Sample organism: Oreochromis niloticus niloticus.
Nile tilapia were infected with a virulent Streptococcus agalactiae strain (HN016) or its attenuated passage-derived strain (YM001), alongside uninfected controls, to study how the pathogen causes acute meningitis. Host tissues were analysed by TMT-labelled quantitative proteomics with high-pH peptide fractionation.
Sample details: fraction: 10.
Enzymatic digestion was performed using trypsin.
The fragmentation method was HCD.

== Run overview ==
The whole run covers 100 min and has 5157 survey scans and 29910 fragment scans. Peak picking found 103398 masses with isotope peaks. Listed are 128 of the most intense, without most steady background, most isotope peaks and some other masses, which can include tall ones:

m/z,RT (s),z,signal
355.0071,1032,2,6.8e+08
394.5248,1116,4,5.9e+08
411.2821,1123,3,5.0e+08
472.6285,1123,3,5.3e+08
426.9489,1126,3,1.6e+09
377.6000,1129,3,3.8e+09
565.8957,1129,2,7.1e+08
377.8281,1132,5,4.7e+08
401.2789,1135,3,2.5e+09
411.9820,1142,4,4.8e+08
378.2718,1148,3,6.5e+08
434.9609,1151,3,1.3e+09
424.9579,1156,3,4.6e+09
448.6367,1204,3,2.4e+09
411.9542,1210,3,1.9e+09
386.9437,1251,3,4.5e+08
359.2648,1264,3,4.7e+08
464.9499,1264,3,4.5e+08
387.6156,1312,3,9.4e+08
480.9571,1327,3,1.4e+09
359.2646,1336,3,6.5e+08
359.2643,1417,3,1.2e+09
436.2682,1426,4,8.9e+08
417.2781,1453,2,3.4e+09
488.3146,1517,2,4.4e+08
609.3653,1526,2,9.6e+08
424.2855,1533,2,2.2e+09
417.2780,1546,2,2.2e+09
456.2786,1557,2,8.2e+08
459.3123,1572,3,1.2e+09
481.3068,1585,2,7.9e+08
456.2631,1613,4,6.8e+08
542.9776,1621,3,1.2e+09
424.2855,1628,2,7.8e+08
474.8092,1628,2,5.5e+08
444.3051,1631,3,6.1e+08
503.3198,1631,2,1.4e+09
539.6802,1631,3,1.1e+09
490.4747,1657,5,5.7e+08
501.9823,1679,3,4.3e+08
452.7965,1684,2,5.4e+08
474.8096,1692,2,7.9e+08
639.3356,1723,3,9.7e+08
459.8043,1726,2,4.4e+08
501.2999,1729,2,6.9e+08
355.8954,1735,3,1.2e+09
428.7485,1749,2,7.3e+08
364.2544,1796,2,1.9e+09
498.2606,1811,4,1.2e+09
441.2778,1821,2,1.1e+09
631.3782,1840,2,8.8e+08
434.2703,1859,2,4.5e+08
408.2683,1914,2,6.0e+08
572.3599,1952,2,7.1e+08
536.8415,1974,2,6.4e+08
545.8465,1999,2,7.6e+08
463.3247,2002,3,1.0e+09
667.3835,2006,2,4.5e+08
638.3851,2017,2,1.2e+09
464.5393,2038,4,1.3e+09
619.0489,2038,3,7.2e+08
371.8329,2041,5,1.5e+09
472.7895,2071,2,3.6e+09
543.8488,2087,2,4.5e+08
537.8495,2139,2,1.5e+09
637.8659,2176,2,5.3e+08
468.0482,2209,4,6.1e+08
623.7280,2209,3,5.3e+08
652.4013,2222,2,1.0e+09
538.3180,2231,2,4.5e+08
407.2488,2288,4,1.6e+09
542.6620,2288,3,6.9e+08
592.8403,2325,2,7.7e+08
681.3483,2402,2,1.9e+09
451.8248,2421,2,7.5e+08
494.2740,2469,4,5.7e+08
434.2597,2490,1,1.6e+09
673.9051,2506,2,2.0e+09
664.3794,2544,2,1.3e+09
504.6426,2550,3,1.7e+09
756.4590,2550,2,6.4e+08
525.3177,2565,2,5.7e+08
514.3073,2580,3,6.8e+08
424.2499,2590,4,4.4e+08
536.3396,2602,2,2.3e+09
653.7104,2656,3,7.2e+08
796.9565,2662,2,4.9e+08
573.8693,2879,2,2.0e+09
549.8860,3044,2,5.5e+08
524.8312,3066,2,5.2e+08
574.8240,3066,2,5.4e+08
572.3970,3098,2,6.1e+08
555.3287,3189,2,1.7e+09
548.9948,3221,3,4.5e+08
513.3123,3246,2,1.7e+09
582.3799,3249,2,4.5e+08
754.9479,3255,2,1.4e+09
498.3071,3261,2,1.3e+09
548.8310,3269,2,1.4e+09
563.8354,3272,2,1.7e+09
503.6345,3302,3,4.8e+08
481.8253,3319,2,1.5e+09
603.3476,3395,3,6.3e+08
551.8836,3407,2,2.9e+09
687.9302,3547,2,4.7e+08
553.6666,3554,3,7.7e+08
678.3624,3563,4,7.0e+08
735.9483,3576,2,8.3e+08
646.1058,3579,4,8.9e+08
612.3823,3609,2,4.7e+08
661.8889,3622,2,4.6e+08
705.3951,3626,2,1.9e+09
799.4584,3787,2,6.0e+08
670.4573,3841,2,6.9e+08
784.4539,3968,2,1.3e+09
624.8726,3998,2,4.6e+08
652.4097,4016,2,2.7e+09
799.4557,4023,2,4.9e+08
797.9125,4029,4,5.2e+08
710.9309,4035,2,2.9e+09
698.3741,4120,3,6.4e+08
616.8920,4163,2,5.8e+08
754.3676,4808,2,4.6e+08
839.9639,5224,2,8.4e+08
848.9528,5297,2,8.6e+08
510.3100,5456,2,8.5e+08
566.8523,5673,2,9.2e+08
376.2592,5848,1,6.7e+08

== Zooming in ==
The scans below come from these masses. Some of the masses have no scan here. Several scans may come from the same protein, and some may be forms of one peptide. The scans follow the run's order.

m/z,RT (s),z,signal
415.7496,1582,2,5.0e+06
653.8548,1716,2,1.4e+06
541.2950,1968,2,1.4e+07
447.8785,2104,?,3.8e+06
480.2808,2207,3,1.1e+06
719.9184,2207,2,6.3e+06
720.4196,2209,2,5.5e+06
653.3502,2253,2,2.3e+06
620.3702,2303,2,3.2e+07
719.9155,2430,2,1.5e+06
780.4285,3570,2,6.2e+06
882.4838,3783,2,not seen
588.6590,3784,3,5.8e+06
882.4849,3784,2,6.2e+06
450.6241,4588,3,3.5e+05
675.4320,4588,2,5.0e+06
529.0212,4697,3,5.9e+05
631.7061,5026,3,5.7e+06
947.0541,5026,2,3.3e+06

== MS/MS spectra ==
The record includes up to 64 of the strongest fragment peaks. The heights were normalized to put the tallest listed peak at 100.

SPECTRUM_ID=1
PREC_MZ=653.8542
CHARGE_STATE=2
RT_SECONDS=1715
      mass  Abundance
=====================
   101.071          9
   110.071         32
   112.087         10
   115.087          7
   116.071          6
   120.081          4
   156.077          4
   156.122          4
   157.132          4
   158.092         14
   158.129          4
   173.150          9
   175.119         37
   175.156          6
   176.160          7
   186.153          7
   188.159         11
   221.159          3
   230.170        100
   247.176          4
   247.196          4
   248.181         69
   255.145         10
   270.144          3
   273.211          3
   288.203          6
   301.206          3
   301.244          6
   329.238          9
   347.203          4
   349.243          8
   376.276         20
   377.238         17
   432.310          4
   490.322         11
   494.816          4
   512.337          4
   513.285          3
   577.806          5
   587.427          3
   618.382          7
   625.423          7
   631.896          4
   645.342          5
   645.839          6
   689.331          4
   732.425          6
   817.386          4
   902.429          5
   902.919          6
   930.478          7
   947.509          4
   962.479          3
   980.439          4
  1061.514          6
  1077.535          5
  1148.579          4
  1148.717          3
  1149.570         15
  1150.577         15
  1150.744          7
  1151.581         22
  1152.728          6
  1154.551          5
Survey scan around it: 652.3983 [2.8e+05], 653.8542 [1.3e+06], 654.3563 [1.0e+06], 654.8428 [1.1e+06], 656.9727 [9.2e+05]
Ion assignments: 101.071 -> imm(Q), 112.087 -> imm(R-NH3), 120.081 -> imm(F), 158.092 -> y1-NH3, 175.119 -> y1, 230.170 -> tag ion, 349.243 -> a1, 377.238 -> b1, 490.322 -> b2, 618.382 -> b3, 645.342 -> parent-NH3 2+, 645.839 -> parent-NH3 2+ 13C, 689.331 -> y6, 732.425 -> b4, 817.386 -> y7, 930.478 -> y8, 947.509 -> b6
Possible peptides: {"(tmt)-FIQNSQQGR": 0.99}
Source protein: Calpain catalytic domain-containing protein (I3JDK3)

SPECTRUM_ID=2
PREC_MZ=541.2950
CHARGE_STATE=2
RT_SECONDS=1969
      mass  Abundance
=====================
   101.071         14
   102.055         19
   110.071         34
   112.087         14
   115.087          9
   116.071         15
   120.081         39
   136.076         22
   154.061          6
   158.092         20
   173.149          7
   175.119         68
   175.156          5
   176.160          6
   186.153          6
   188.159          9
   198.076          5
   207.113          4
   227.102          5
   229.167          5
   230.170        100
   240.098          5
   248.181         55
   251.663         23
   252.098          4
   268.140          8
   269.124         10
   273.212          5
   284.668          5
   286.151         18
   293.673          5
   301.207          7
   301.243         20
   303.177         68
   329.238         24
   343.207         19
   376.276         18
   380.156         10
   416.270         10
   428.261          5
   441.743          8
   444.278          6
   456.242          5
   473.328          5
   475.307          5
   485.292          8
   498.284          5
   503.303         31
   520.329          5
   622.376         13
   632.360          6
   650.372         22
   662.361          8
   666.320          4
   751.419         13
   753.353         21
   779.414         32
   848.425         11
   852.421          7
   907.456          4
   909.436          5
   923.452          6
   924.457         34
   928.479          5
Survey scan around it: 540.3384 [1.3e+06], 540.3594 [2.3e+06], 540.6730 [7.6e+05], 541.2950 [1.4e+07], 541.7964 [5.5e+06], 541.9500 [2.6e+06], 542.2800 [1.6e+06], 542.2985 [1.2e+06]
Ion assignments: 101.071 -> imm(Q), 102.055 -> imm(E), 112.087 -> imm(R-NH3), 120.081 -> imm(F), 158.092 -> y1-NH3, 175.119 -> y1, 230.170 -> tag ion, 286.151 -> y2-NH3, 301.243 -> a1, 303.177 -> y2, 329.238 -> b1, 416.270 -> b2, 475.307 -> a3, 485.292 -> b3-H2O, 503.303 -> b3, 622.376 -> a4, 632.360 -> b4-H2O, 650.372 -> b4, 666.320 -> y5, 751.419 -> a5, 753.353 -> y6, 779.414 -> b5
Possible peptides: {"(tmt)-VSSFEQR": 0.99}
Source protein: Palladin (PALLD, A0A669DJK7)

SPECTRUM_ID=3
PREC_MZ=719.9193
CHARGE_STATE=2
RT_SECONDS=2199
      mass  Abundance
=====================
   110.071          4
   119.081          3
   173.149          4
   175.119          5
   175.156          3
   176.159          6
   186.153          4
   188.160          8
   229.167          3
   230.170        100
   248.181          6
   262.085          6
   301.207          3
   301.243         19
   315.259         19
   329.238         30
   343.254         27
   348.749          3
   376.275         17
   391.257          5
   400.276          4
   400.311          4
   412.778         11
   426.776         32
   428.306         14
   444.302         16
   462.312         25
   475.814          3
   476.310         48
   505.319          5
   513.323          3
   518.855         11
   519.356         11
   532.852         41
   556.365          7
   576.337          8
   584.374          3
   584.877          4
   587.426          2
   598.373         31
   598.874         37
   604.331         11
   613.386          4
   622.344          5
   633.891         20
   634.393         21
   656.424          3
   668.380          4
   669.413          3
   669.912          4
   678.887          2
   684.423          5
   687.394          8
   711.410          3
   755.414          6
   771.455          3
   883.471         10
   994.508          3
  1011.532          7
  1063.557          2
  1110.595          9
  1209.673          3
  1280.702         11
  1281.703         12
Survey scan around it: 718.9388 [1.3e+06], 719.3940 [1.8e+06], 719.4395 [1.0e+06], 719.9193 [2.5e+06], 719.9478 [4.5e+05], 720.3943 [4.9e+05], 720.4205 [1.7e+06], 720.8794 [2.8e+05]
Ion assignments: 230.170 -> tag ion, 301.243 -> a1, 329.238 -> b1, 376.275 -> y1, 400.311 -> a2, 428.306 -> b2, 505.319 -> y2, 556.365 -> b3, 613.386 -> b4, 656.424 -> a5, 668.380 -> y3, 684.423 -> b5, 711.410 -> parent-NH3 2+, 755.414 -> y4, 771.455 -> b6, 883.471 -> y6, 994.508 -> y7-NH3, 1011.532 -> y7, 1063.557 -> b8, 1110.595 -> y8
Possible peptides: {"(tmt)-VVQGASYEK(tmt)": 0.99}
Source protein: Succinyl-CoA:3-ketoacid-coenzyme A transferase (OXCT2, A0A669F8K0)

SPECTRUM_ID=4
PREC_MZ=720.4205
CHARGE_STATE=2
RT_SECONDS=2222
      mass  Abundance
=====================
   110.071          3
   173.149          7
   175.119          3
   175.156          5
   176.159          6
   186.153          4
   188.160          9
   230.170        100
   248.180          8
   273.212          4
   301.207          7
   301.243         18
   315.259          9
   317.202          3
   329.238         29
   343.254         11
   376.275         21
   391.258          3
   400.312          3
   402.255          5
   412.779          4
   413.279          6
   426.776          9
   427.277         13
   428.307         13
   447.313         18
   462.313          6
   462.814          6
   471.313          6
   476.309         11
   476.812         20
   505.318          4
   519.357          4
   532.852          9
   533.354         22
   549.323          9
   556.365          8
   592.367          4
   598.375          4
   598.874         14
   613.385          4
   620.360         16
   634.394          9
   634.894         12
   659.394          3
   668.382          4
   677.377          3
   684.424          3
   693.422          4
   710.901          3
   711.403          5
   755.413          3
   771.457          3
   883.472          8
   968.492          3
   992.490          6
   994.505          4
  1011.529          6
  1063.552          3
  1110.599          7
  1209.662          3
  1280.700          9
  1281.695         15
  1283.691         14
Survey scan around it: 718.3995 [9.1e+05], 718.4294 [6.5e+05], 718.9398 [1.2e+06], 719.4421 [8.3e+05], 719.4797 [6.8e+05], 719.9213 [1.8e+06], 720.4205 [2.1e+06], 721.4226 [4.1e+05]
Ion assignments: 230.170 -> tag ion, 301.243 -> a1, 329.238 -> b1, 376.275 -> y1, 400.312 -> a2, 428.307 -> b2, 505.318 -> y2, 556.365 -> b3, 613.385 -> b4, 668.382 -> y3, 684.424 -> b5, 711.403 -> parent-NH3 2+, 755.413 -> y4, 771.457 -> b6, 883.472 -> y6, 994.505 -> y7-NH3, 1011.529 -> y7, 1063.552 -> b8, 1110.599 -> y8
Possible peptides: {"(tmt)-VVQGASYEK(tmt) selected as M+1": 0.99}
Source protein: Succinyl-CoA:3-ketoacid-coenzyme A transferase (OXCT2, A0A669F8K0)

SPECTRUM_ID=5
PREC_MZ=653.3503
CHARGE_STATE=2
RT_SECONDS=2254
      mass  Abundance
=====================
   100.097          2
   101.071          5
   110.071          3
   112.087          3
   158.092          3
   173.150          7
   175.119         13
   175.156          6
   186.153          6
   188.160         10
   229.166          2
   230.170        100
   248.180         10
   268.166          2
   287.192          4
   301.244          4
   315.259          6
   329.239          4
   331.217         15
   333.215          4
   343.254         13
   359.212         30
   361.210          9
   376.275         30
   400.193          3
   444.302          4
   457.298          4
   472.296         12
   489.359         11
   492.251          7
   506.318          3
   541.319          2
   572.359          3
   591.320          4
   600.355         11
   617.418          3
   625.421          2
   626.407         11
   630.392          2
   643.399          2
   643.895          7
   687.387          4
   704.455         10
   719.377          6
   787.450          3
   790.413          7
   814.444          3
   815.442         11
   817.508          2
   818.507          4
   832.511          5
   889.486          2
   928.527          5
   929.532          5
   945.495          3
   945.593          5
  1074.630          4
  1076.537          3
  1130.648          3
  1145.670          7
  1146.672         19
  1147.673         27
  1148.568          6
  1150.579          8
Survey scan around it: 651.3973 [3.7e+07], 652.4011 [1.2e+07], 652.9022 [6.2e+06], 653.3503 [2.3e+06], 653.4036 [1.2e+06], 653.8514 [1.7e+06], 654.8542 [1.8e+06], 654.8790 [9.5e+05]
Ion assignments: 101.071 -> imm(Q), 112.087 -> imm(R-NH3), 158.092 -> y1-NH3, 175.119 -> y1, 230.170 -> tag ion, 333.215 -> a1, 361.210 -> b1, 400.193 -> y3-NH3, 492.251 -> b2, 591.320 -> b3, 719.377 -> b4, 790.413 -> b5, 814.444 -> y7, 889.486 -> b6, 945.495 -> y8
Possible peptides: {"(tmt)-MMVQAVNQR": 0.90}
Source protein: Palladin (PALLD, A0A669DJK7)

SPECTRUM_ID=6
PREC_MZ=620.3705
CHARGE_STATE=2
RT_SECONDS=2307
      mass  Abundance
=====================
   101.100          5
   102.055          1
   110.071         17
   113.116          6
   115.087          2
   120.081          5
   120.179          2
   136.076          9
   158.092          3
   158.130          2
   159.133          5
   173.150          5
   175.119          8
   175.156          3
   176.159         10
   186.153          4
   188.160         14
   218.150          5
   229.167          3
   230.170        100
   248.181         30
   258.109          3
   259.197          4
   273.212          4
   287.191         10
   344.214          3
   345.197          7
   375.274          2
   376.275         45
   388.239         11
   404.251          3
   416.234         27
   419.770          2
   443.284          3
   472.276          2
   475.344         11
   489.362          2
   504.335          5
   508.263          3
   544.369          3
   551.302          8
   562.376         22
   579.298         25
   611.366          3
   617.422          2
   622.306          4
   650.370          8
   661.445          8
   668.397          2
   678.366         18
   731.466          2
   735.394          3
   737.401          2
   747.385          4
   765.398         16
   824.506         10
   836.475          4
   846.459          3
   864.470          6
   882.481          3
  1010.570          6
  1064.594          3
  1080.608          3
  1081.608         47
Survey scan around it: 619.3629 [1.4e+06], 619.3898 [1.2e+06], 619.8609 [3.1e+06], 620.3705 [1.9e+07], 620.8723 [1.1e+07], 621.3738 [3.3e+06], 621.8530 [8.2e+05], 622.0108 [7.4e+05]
Ion assignments: 102.055 -> imm(E), 136.076 -> imm(Y), 230.170 -> tag ion, 259.197 -> a1, 287.191 -> b1, 376.275 -> y1, 388.239 -> a2, 416.234 -> b2, 475.344 -> y2, 544.369 -> y3-H2O, 551.302 -> a3, 562.376 -> y3, 579.298 -> b3, 611.366 -> parent-H2O 2+, 650.370 -> a4, 661.445 -> y4, 678.366 -> b4, 737.401 -> a5, 747.385 -> b5-H2O, 765.398 -> b5, 824.506 -> y5, 836.475 -> a6, 846.459 -> b6-H2O, 864.470 -> b6
Possible peptides: {"(tmt)-GEYVSVK(tmt)": 0.99}
Source protein: Carboxylic ester hydrolase (LOC109202895, I3KBP9)

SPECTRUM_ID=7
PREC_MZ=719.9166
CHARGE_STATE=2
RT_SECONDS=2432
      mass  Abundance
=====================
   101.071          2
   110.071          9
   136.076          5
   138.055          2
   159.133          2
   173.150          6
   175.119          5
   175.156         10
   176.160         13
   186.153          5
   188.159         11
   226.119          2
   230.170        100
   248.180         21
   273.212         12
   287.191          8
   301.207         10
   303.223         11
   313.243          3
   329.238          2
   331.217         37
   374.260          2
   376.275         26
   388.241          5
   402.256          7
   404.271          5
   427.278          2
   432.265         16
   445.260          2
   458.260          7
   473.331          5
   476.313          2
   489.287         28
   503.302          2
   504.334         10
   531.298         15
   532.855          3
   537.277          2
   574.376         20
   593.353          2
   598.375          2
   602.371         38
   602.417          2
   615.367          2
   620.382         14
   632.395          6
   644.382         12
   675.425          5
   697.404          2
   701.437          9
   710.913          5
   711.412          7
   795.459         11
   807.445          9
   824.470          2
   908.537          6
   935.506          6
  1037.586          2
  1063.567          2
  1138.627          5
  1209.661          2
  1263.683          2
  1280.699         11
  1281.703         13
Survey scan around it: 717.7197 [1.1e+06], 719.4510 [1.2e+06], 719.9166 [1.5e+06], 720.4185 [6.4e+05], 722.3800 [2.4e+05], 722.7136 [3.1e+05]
Ion assignments: 101.071 -> imm(Q), 136.076 -> imm(Y), 230.170 -> tag ion, 273.212 -> a1, 301.207 -> b1, 374.260 -> a2, 376.275 -> y1, 402.256 -> b2, 503.302 -> a3, 504.334 -> y2, 531.298 -> b3, 615.367 -> y3-NH3, 632.395 -> y3, 644.382 -> b4, 710.913 -> parent-H2O 2+, 711.412 -> parent-NH3 2+, 795.459 -> y4, 807.445 -> b5, 908.537 -> y5, 935.506 -> b6, 1037.586 -> y6, 1063.567 -> b7, 1138.627 -> y7
Possible peptides: {"(tmt)-ATELYQQK(tmt)": 0.99}
Source protein: glutamine--fructose-6-phosphate transaminase (isomerizing) (GFPT1, I3K0Q8)

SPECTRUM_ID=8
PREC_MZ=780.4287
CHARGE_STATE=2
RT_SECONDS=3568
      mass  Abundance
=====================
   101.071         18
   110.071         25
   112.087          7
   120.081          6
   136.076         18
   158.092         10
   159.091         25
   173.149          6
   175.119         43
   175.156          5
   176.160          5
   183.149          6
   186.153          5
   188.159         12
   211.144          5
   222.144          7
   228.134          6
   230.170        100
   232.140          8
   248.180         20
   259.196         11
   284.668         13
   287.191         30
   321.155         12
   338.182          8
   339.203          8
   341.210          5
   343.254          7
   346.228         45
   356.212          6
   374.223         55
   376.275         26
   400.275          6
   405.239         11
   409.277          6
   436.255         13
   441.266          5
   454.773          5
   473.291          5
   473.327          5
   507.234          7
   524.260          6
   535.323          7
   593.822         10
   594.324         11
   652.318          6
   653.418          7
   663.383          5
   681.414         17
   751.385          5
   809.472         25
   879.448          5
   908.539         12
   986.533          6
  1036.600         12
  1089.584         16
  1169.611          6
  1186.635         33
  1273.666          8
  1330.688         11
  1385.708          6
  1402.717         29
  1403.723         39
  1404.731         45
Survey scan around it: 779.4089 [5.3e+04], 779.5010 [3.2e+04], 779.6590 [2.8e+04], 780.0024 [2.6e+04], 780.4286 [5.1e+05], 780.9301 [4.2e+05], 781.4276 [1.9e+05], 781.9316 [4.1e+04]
Ion assignments: 101.071 -> imm(Q), 112.087 -> imm(R-NH3), 136.076 -> imm(Y), 158.092 -> y1-NH3, 159.091 -> imm(W), 175.119 -> y1, 183.149 -> PL-CO internal, 211.144 -> PL internal, 228.134 -> QV internal, 230.170 -> tag ion, 259.196 -> a1, 287.191 -> b1, 321.155 -> y2-NH3, 338.182 -> y2, 339.203 -> PLQ internal, 346.228 -> a2, 356.212 -> b2-H2O, 374.223 -> b2, 436.255 -> PPLQ internal, 507.234 -> y3-NH3, 524.260 -> y3, 535.323 -> PPLQV internal, 593.822 -> y9 2+, 594.324 -> y9 2+ 13C, 652.318 -> y4, 653.418 -> a5, 663.383 -> PPLQVQ internal, 681.414 -> b5, 751.385 -> y5, 809.472 -> b6, 879.448 -> y6, 908.539 -> b7, 1036.600 -> b8, 1089.584 -> y8, 1169.611 -> y9-NH3, 1186.635 -> y9, 1273.666 -> y10
Possible peptides: {"(tmt)-GSPPLQVQWYR": 0.99}
Source protein: Palladin (PALLD, A0A669DJK7)

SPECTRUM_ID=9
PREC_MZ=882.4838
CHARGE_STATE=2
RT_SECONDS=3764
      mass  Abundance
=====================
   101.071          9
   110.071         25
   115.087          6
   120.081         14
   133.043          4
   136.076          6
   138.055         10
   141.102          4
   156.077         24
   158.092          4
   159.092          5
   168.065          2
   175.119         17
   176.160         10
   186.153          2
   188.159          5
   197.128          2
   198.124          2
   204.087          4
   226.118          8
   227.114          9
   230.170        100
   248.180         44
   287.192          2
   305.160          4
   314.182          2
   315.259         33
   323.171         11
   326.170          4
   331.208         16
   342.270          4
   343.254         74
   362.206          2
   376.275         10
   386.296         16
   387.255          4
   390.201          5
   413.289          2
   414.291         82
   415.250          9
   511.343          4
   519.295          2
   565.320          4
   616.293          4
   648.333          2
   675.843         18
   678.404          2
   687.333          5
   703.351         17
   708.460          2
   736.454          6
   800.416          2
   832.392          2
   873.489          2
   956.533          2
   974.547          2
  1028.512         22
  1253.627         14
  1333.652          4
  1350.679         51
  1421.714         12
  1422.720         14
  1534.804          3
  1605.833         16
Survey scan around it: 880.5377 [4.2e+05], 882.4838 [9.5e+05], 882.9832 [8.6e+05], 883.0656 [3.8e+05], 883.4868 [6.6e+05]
Ion assignments: 101.071 -> imm(Q), 158.092 -> y1-NH3, 159.092 -> imm(W), 175.119 -> y1, 197.128 -> PV internal, 198.124 -> PQ-CO internal, 226.118 -> PQ internal, 230.170 -> tag ion, 314.182 -> y3-NH3, 315.259 -> a1, 323.171 -> PPQ internal, 326.170 -> PVE internal, 331.208 -> y3, 343.254 -> b1, 386.296 -> a2, 414.291 -> b2, 511.343 -> b3, 519.295 -> PPQPV internal, 648.333 -> PPQPVE internal, 675.843 -> y12 2+, 703.351 -> y6, 708.460 -> a5, 736.454 -> b5, 832.392 -> y7, 1028.512 -> y9, 1253.627 -> y11, 1333.652 -> y12-NH3, 1350.679 -> y12, 1421.714 -> y13, 1422.720 -> y13 13C
Possible peptides: {"(tmt)-LAPPQPVEGWEGVR": 0.99}
Source protein: Carboxylic ester hydrolase (LOC109202895, I3KBP9)

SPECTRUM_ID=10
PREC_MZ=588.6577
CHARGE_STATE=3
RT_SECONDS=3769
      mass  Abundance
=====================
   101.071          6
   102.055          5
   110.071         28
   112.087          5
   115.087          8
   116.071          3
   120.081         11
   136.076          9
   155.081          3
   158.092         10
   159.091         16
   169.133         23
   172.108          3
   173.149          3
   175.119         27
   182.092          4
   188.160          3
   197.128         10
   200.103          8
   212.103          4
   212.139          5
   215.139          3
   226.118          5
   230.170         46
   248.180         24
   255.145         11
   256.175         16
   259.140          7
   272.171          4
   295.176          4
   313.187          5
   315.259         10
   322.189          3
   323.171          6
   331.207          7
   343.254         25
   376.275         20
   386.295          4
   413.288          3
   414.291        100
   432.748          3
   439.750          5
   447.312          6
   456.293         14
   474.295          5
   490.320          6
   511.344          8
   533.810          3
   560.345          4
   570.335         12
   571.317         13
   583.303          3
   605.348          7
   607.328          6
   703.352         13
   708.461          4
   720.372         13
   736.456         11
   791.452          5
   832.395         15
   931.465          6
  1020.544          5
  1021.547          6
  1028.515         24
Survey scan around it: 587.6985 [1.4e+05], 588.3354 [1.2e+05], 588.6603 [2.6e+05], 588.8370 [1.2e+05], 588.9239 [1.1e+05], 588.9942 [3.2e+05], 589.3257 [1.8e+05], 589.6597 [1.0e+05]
Same neutral mass as scan 9, in a different charge state and at about the same time. Shared peaks include that scan's b2, b3, b5, y1, y3, y6, y7 and y9.
Ion assignments: 101.071 -> imm(Q), 102.055 -> imm(E), 112.087 -> imm(R-NH3), 158.092 -> y1-NH3, 159.091 -> imm(W), 175.119 -> y1, 230.170 -> tag ion, 256.175 -> y2-H2O, 315.259 -> a1, 323.171 -> PPQ internal, 331.207 -> y3, 343.254 -> b1, 386.295 -> a2, 414.291 -> b2, 511.344 -> b3, 703.352 -> y6, 708.461 -> a5, 736.456 -> b5, 832.395 -> y7, 931.465 -> y8, 1028.515 -> y9
Possible peptides: {"(tmt)-LAPPQPVEGWEGVR": 0.99}
Source protein: Carboxylic ester hydrolase (LOC109202895, I3KBP9)
Likely interfering peptide: (tmt)-LFDDIAPR, 2+, precursor 588.33. Ions: 272.171 -> y2, 456.293 -> y4, 490.320 -> b2, 571.317 -> y5, 605.348 -> b3, 720.372 -> b4

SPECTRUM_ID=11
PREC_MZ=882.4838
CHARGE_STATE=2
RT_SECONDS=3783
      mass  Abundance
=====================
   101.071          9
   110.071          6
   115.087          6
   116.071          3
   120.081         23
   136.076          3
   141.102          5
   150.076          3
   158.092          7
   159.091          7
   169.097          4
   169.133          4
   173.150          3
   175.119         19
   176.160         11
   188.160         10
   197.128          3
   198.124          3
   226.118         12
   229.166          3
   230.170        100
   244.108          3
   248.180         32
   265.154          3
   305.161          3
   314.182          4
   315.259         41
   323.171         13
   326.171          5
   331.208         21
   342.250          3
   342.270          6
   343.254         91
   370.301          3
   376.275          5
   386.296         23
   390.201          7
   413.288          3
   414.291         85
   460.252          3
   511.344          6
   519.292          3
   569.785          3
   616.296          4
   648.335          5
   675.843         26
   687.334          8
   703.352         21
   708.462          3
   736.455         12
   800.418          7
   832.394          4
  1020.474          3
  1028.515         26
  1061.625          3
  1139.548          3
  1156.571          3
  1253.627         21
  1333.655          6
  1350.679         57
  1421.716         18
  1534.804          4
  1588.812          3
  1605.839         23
The same precursor as scan 9 and at about the same time. Shared peaks include that scan's y3, y6, y7, y9, y11, y12, y12 2+ and y13.
Ion assignments: 101.071 -> imm(Q), 141.102 -> AP-CO internal, 158.092 -> y1-NH3, 159.091 -> imm(W), 169.097 -> AP internal, 169.133 -> PV-CO internal, 175.119 -> y1, 197.128 -> PV internal, 198.124 -> PQ-CO internal, 226.118 -> PQ internal, 230.170 -> tag ion, 244.108 -> GW internal, 314.182 -> y3-NH3, 315.259 -> a1, 323.171 -> PPQ internal, 326.171 -> PVE internal, 331.208 -> y3, 343.254 -> b1, 386.296 -> a2, 414.291 -> b2, 460.252 -> y4, 511.344 -> b3, 519.292 -> PPQPV internal, 569.785 -> y10-H2O 2+, 648.335 -> PPQPVE internal, 675.843 -> y12 2+, 703.352 -> y6, 708.462 -> a5, 736.455 -> b5, 832.394 -> y7, 1028.515 -> y9, 1061.625 -> b8, 1139.548 -> y10-NH3, 1156.571 -> y10, 1253.627 -> y11, 1333.655 -> y12-NH3, 1350.679 -> y12, 1421.716 -> y13
Possible peptides: {"(tmt)-LAPPQPVEGWEGVR": 0.99}
Source protein: Carboxylic ester hydrolase (LOC109202895, I3KBP9)

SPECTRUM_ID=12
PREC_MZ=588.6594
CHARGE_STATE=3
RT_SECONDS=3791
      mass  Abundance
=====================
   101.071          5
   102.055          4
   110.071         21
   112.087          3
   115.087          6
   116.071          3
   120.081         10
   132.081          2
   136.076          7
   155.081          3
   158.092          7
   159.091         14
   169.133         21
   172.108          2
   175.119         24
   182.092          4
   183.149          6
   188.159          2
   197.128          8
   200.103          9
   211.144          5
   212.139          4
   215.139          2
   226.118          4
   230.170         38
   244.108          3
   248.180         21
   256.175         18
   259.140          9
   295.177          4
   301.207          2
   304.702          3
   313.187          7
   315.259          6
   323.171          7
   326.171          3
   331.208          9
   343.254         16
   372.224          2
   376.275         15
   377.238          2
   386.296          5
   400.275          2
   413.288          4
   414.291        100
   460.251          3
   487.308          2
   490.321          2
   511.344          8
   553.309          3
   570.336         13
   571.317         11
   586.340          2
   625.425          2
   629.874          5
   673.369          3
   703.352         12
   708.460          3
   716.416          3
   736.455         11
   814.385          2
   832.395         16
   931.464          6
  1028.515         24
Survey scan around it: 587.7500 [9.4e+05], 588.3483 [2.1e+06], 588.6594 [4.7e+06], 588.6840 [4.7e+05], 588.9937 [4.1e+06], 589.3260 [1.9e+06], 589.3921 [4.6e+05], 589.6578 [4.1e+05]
The same neutral mass as scan 9, in a different charge state and at about the same time. The peaks in common include that scan's b2, b3, b5, y1, y3, y6, y7 and y9.
Ion assignments: 101.071 -> imm(Q), 102.055 -> imm(E), 112.087 -> imm(R-NH3), 158.092 -> y1-NH3, 159.091 -> imm(W), 169.133 -> PV-CO internal, 175.119 -> y1, 197.128 -> PV internal, 226.118 -> PQ internal, 230.170 -> tag ion, 244.108 -> GW internal, 256.175 -> y2-H2O, 315.259 -> a1, 323.171 -> PPQ internal, 326.171 -> PVE internal, 331.208 -> y3, 343.254 -> b1, 386.296 -> a2, 414.291 -> b2, 460.251 -> y4, 511.344 -> b3, 703.352 -> y6, 708.460 -> a5, 736.455 -> b5, 814.385 -> y7-H2O, 832.395 -> y7, 931.464 -> y8, 1028.515 -> y9
Possible peptides: {"(tmt)-LAPPQPVEGWEGVR": 0.99}
Source protein: Carboxylic ester hydrolase (LOC109202895, I3KBP9)

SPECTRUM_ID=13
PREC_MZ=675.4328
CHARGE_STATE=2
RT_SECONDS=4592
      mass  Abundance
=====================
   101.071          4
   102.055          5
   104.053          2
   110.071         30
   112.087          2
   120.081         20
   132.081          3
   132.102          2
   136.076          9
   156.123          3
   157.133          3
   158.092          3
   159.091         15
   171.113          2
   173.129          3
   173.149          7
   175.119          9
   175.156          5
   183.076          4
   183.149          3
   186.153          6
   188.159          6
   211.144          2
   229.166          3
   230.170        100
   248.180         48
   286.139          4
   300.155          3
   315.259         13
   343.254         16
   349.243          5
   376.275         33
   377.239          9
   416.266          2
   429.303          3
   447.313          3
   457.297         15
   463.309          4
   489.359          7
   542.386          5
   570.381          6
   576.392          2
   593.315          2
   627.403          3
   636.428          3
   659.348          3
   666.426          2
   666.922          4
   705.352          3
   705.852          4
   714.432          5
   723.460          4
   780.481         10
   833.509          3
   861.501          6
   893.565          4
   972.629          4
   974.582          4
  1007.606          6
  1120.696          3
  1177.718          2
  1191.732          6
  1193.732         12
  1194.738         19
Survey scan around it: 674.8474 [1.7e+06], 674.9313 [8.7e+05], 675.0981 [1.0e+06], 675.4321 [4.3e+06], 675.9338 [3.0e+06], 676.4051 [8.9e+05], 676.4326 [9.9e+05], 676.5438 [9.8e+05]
Ion assignments: 120.081 -> imm(F), 230.170 -> tag ion, 315.259 -> a1, 343.254 -> b1, 376.275 -> y1, 429.303 -> a2, 457.297 -> b2, 489.359 -> y2, 542.386 -> a3, 570.381 -> b3, 627.403 -> b4, 636.428 -> y3, 666.426 -> parent-H2O 2+, 666.922 -> parent-NH3 2+, 714.432 -> b5, 723.460 -> y4, 780.481 -> y5, 833.509 -> a6, 861.501 -> b6, 893.565 -> y6, 974.582 -> b7, 1007.606 -> y7
Possible peptides: {"(tmt)-LNLGSFIK(tmt)": 0.99}
Source protein: Microfibril associated protein 4, tandem duplicate 4 (MFAP4, A0A669ECH6)

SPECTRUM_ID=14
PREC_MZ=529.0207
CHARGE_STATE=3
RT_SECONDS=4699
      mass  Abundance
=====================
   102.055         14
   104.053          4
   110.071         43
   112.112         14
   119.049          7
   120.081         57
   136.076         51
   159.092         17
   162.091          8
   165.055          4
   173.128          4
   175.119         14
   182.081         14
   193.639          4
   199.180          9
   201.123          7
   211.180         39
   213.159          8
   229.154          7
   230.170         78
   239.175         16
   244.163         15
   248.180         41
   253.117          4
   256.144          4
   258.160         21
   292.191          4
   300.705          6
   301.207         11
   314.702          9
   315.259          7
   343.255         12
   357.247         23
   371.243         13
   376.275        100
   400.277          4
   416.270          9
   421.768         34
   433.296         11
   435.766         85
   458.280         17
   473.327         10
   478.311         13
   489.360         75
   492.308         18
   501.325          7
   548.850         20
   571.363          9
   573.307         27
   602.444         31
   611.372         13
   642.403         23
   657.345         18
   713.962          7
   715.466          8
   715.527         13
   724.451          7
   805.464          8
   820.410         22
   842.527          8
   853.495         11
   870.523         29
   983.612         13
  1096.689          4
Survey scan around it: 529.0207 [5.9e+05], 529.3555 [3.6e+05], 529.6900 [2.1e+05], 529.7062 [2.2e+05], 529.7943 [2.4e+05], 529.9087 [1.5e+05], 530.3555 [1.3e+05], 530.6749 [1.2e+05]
Ion assignments: 102.055 -> imm(E), 193.639 -> b1 2+, 230.170 -> tag ion, 258.160 -> b2 2+, 314.702 -> b3 2+, 371.243 -> b4 2+, 376.275 -> y1, 435.766 -> b5 2+, 489.360 -> y2, 492.308 -> b6 2+, 548.850 -> b7 2+, 602.444 -> y3, 611.372 -> b3-NH3, 715.527 -> y4, 724.451 -> b4-NH3, 842.527 -> a5, 853.495 -> b5-NH3, 870.523 -> b5, 983.612 -> b6, 1096.689 -> b7
Possible peptides: {"(tmt)-REILEILLK(tmt)": 0.99}
Source protein: glutamine--fructose-6-phosphate transaminase (isomerizing) (GFPT1, I3K0Q8)

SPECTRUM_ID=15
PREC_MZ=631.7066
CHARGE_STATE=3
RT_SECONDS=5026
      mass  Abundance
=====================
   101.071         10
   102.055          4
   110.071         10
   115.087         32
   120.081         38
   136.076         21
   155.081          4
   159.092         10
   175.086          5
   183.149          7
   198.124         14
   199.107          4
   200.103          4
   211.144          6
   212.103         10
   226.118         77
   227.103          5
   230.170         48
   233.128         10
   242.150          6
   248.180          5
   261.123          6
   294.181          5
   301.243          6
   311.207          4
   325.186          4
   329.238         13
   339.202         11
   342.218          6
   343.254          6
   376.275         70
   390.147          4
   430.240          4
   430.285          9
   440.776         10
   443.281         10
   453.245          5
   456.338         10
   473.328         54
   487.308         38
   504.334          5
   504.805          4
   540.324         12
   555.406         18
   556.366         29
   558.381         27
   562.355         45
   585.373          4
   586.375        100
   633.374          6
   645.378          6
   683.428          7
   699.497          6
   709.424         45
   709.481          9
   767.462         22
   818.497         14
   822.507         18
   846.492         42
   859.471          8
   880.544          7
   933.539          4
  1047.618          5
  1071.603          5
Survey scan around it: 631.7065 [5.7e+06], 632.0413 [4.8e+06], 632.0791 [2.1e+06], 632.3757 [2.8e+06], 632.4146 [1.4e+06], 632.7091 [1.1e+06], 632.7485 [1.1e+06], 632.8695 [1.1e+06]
Ion assignments: 101.071 -> imm(Q), 120.081 -> imm(F), 136.076 -> imm(Y), 159.092 -> imm(W), 198.124 -> PQ-CO internal, 226.118 -> PQ internal, 230.170 -> tag ion, 233.128 -> PY-CO internal, 242.150 -> QI internal, 261.123 -> PY internal, 301.243 -> a1, 329.238 -> b1, 339.202 -> PQI internal, 376.275 -> y1, 430.285 -> b2, 487.308 -> b3, 558.381 -> a4, 562.355 -> y2, 586.375 -> b4, 683.428 -> b5, 709.424 -> y3, 818.497 -> a6, 822.507 -> y4, 846.492 -> b6, 933.539 -> y5-NH3, 1047.618 -> y6, 1071.603 -> b8
Possible peptides: {"(tmt)-VTGVPYPQIFWK(tmt)": 0.99}
Source protein: Palladin (PALLD, A0A669DJK7)

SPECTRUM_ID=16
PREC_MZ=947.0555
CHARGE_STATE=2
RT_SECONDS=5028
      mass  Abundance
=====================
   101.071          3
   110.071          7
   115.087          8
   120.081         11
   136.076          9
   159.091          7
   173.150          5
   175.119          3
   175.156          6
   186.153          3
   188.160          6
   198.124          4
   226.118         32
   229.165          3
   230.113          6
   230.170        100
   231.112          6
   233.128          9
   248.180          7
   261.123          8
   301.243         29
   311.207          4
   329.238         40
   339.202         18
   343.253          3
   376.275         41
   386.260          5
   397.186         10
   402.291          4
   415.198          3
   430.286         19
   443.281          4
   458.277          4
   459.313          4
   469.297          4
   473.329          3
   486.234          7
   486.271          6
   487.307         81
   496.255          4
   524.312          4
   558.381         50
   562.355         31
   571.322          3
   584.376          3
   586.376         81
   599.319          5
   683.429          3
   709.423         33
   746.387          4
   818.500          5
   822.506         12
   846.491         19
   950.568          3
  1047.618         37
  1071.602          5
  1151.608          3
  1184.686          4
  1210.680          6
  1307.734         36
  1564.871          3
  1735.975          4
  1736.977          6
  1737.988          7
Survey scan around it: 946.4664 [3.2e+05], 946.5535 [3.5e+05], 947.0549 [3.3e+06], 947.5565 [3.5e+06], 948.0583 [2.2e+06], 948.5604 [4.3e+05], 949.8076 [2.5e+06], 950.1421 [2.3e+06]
The same neutral mass as scan 15, in a different charge state and at about the same time. Recurring here: scan 15's b5, b6, b8, y1, y2, y3, y4 and y6.
Ion assignments: 101.071 -> imm(Q), 120.081 -> imm(F), 136.076 -> imm(Y), 159.091 -> imm(W), 198.124 -> PQ-CO internal, 226.118 -> PQ internal, 230.170 -> tag ion, 233.128 -> PY-CO internal, 261.123 -> PY internal, 301.243 -> a1, 329.238 -> b1, 339.202 -> PQI internal, 376.275 -> y1, 402.291 -> a2, 430.286 -> b2, 459.313 -> a3, 469.297 -> b3-H2O, 486.234 -> PYPQ internal, 486.271 -> PQIF internal, 487.307 -> b3, 524.312 -> y6 2+, 558.381 -> a4, 562.355 -> y2, 586.376 -> b4, 599.319 -> PYPQI internal, 683.429 -> b5, 709.423 -> y3, 746.387 -> PYPQIF internal, 818.500 -> a6, 822.506 -> y4, 846.491 -> b6, 950.568 -> y5, 1047.618 -> y6, 1071.602 -> b8, 1184.686 -> b9, 1210.680 -> y7, 1307.734 -> y8, 1564.871 -> y11
Possible peptides: {"(tmt)-VTGVPYPQIFWK(tmt)": 0.99}
Source protein: Palladin (PALLD, A0A669DJK7)

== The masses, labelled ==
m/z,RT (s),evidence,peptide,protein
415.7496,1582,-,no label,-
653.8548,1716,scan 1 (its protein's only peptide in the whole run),(tmt)-FIQNSQQGR,Calpain catalytic domain-containing protein (I3JDK3) (rests on one peptide)
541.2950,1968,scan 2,(tmt)-VSSFEQR,PALLD
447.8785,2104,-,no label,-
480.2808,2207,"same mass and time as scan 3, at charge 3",(tmt)-VVQGASYEK(tmt),OXCT2
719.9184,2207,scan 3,(tmt)-VVQGASYEK(tmt),OXCT2
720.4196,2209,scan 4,(tmt)-VVQGASYEK(tmt) selected as M+1,OXCT2
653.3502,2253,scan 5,(tmt)-MMVQAVNQR,PALLD
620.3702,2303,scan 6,(tmt)-GEYVSVK(tmt),Carboxylic ester hydrolase (I3KBP9)
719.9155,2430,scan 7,(tmt)-ATELYQQK(tmt),GFPT1
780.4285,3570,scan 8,(tmt)-GSPPLQVQWYR,PALLD
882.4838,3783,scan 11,(tmt)-LAPPQPVEGWEGVR,Carboxylic ester hydrolase (I3KBP9)
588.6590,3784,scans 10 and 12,(tmt)-LAPPQPVEGWEGVR,Carboxylic ester hydrolase (I3KBP9)
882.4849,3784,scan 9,(tmt)-LAPPQPVEGWEGVR,Carboxylic ester hydrolase (I3KBP9)
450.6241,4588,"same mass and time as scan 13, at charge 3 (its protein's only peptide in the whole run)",(tmt)-LNLGSFIK(tmt),MFAP4 (rests on one peptide)
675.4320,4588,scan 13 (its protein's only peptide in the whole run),(tmt)-LNLGSFIK(tmt),MFAP4 (rests on one peptide)
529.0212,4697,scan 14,(tmt)-REILEILLK(tmt),GFPT1
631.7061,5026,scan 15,(tmt)-VTGVPYPQIFWK(tmt),PALLD
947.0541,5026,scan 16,(tmt)-VTGVPYPQIFWK(tmt),PALLD

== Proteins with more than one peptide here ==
- Scans 2, 5, 8, 15 and 16: 4 peptides of Palladin (PALLD, A0A669DJK7). These scans cover residues 518-528, 1089-1095, 1218-1226 and 1383-1394 of its 1505 residues.
- Scans 6, 9, 10, 11 and 12: 2 peptides of Carboxylic ester hydrolase (LOC109202895, I3KBP9). These scans cover residues 18-24 and 49-62 of its 512 residues.
- Scans 7 and 14: 2 peptides of glutamine--fructose-6-phosphate transaminase (isomerizing) (GFPT1, I3K0Q8). These scans cover residues 17-25 and 533-540 of its 716 residues.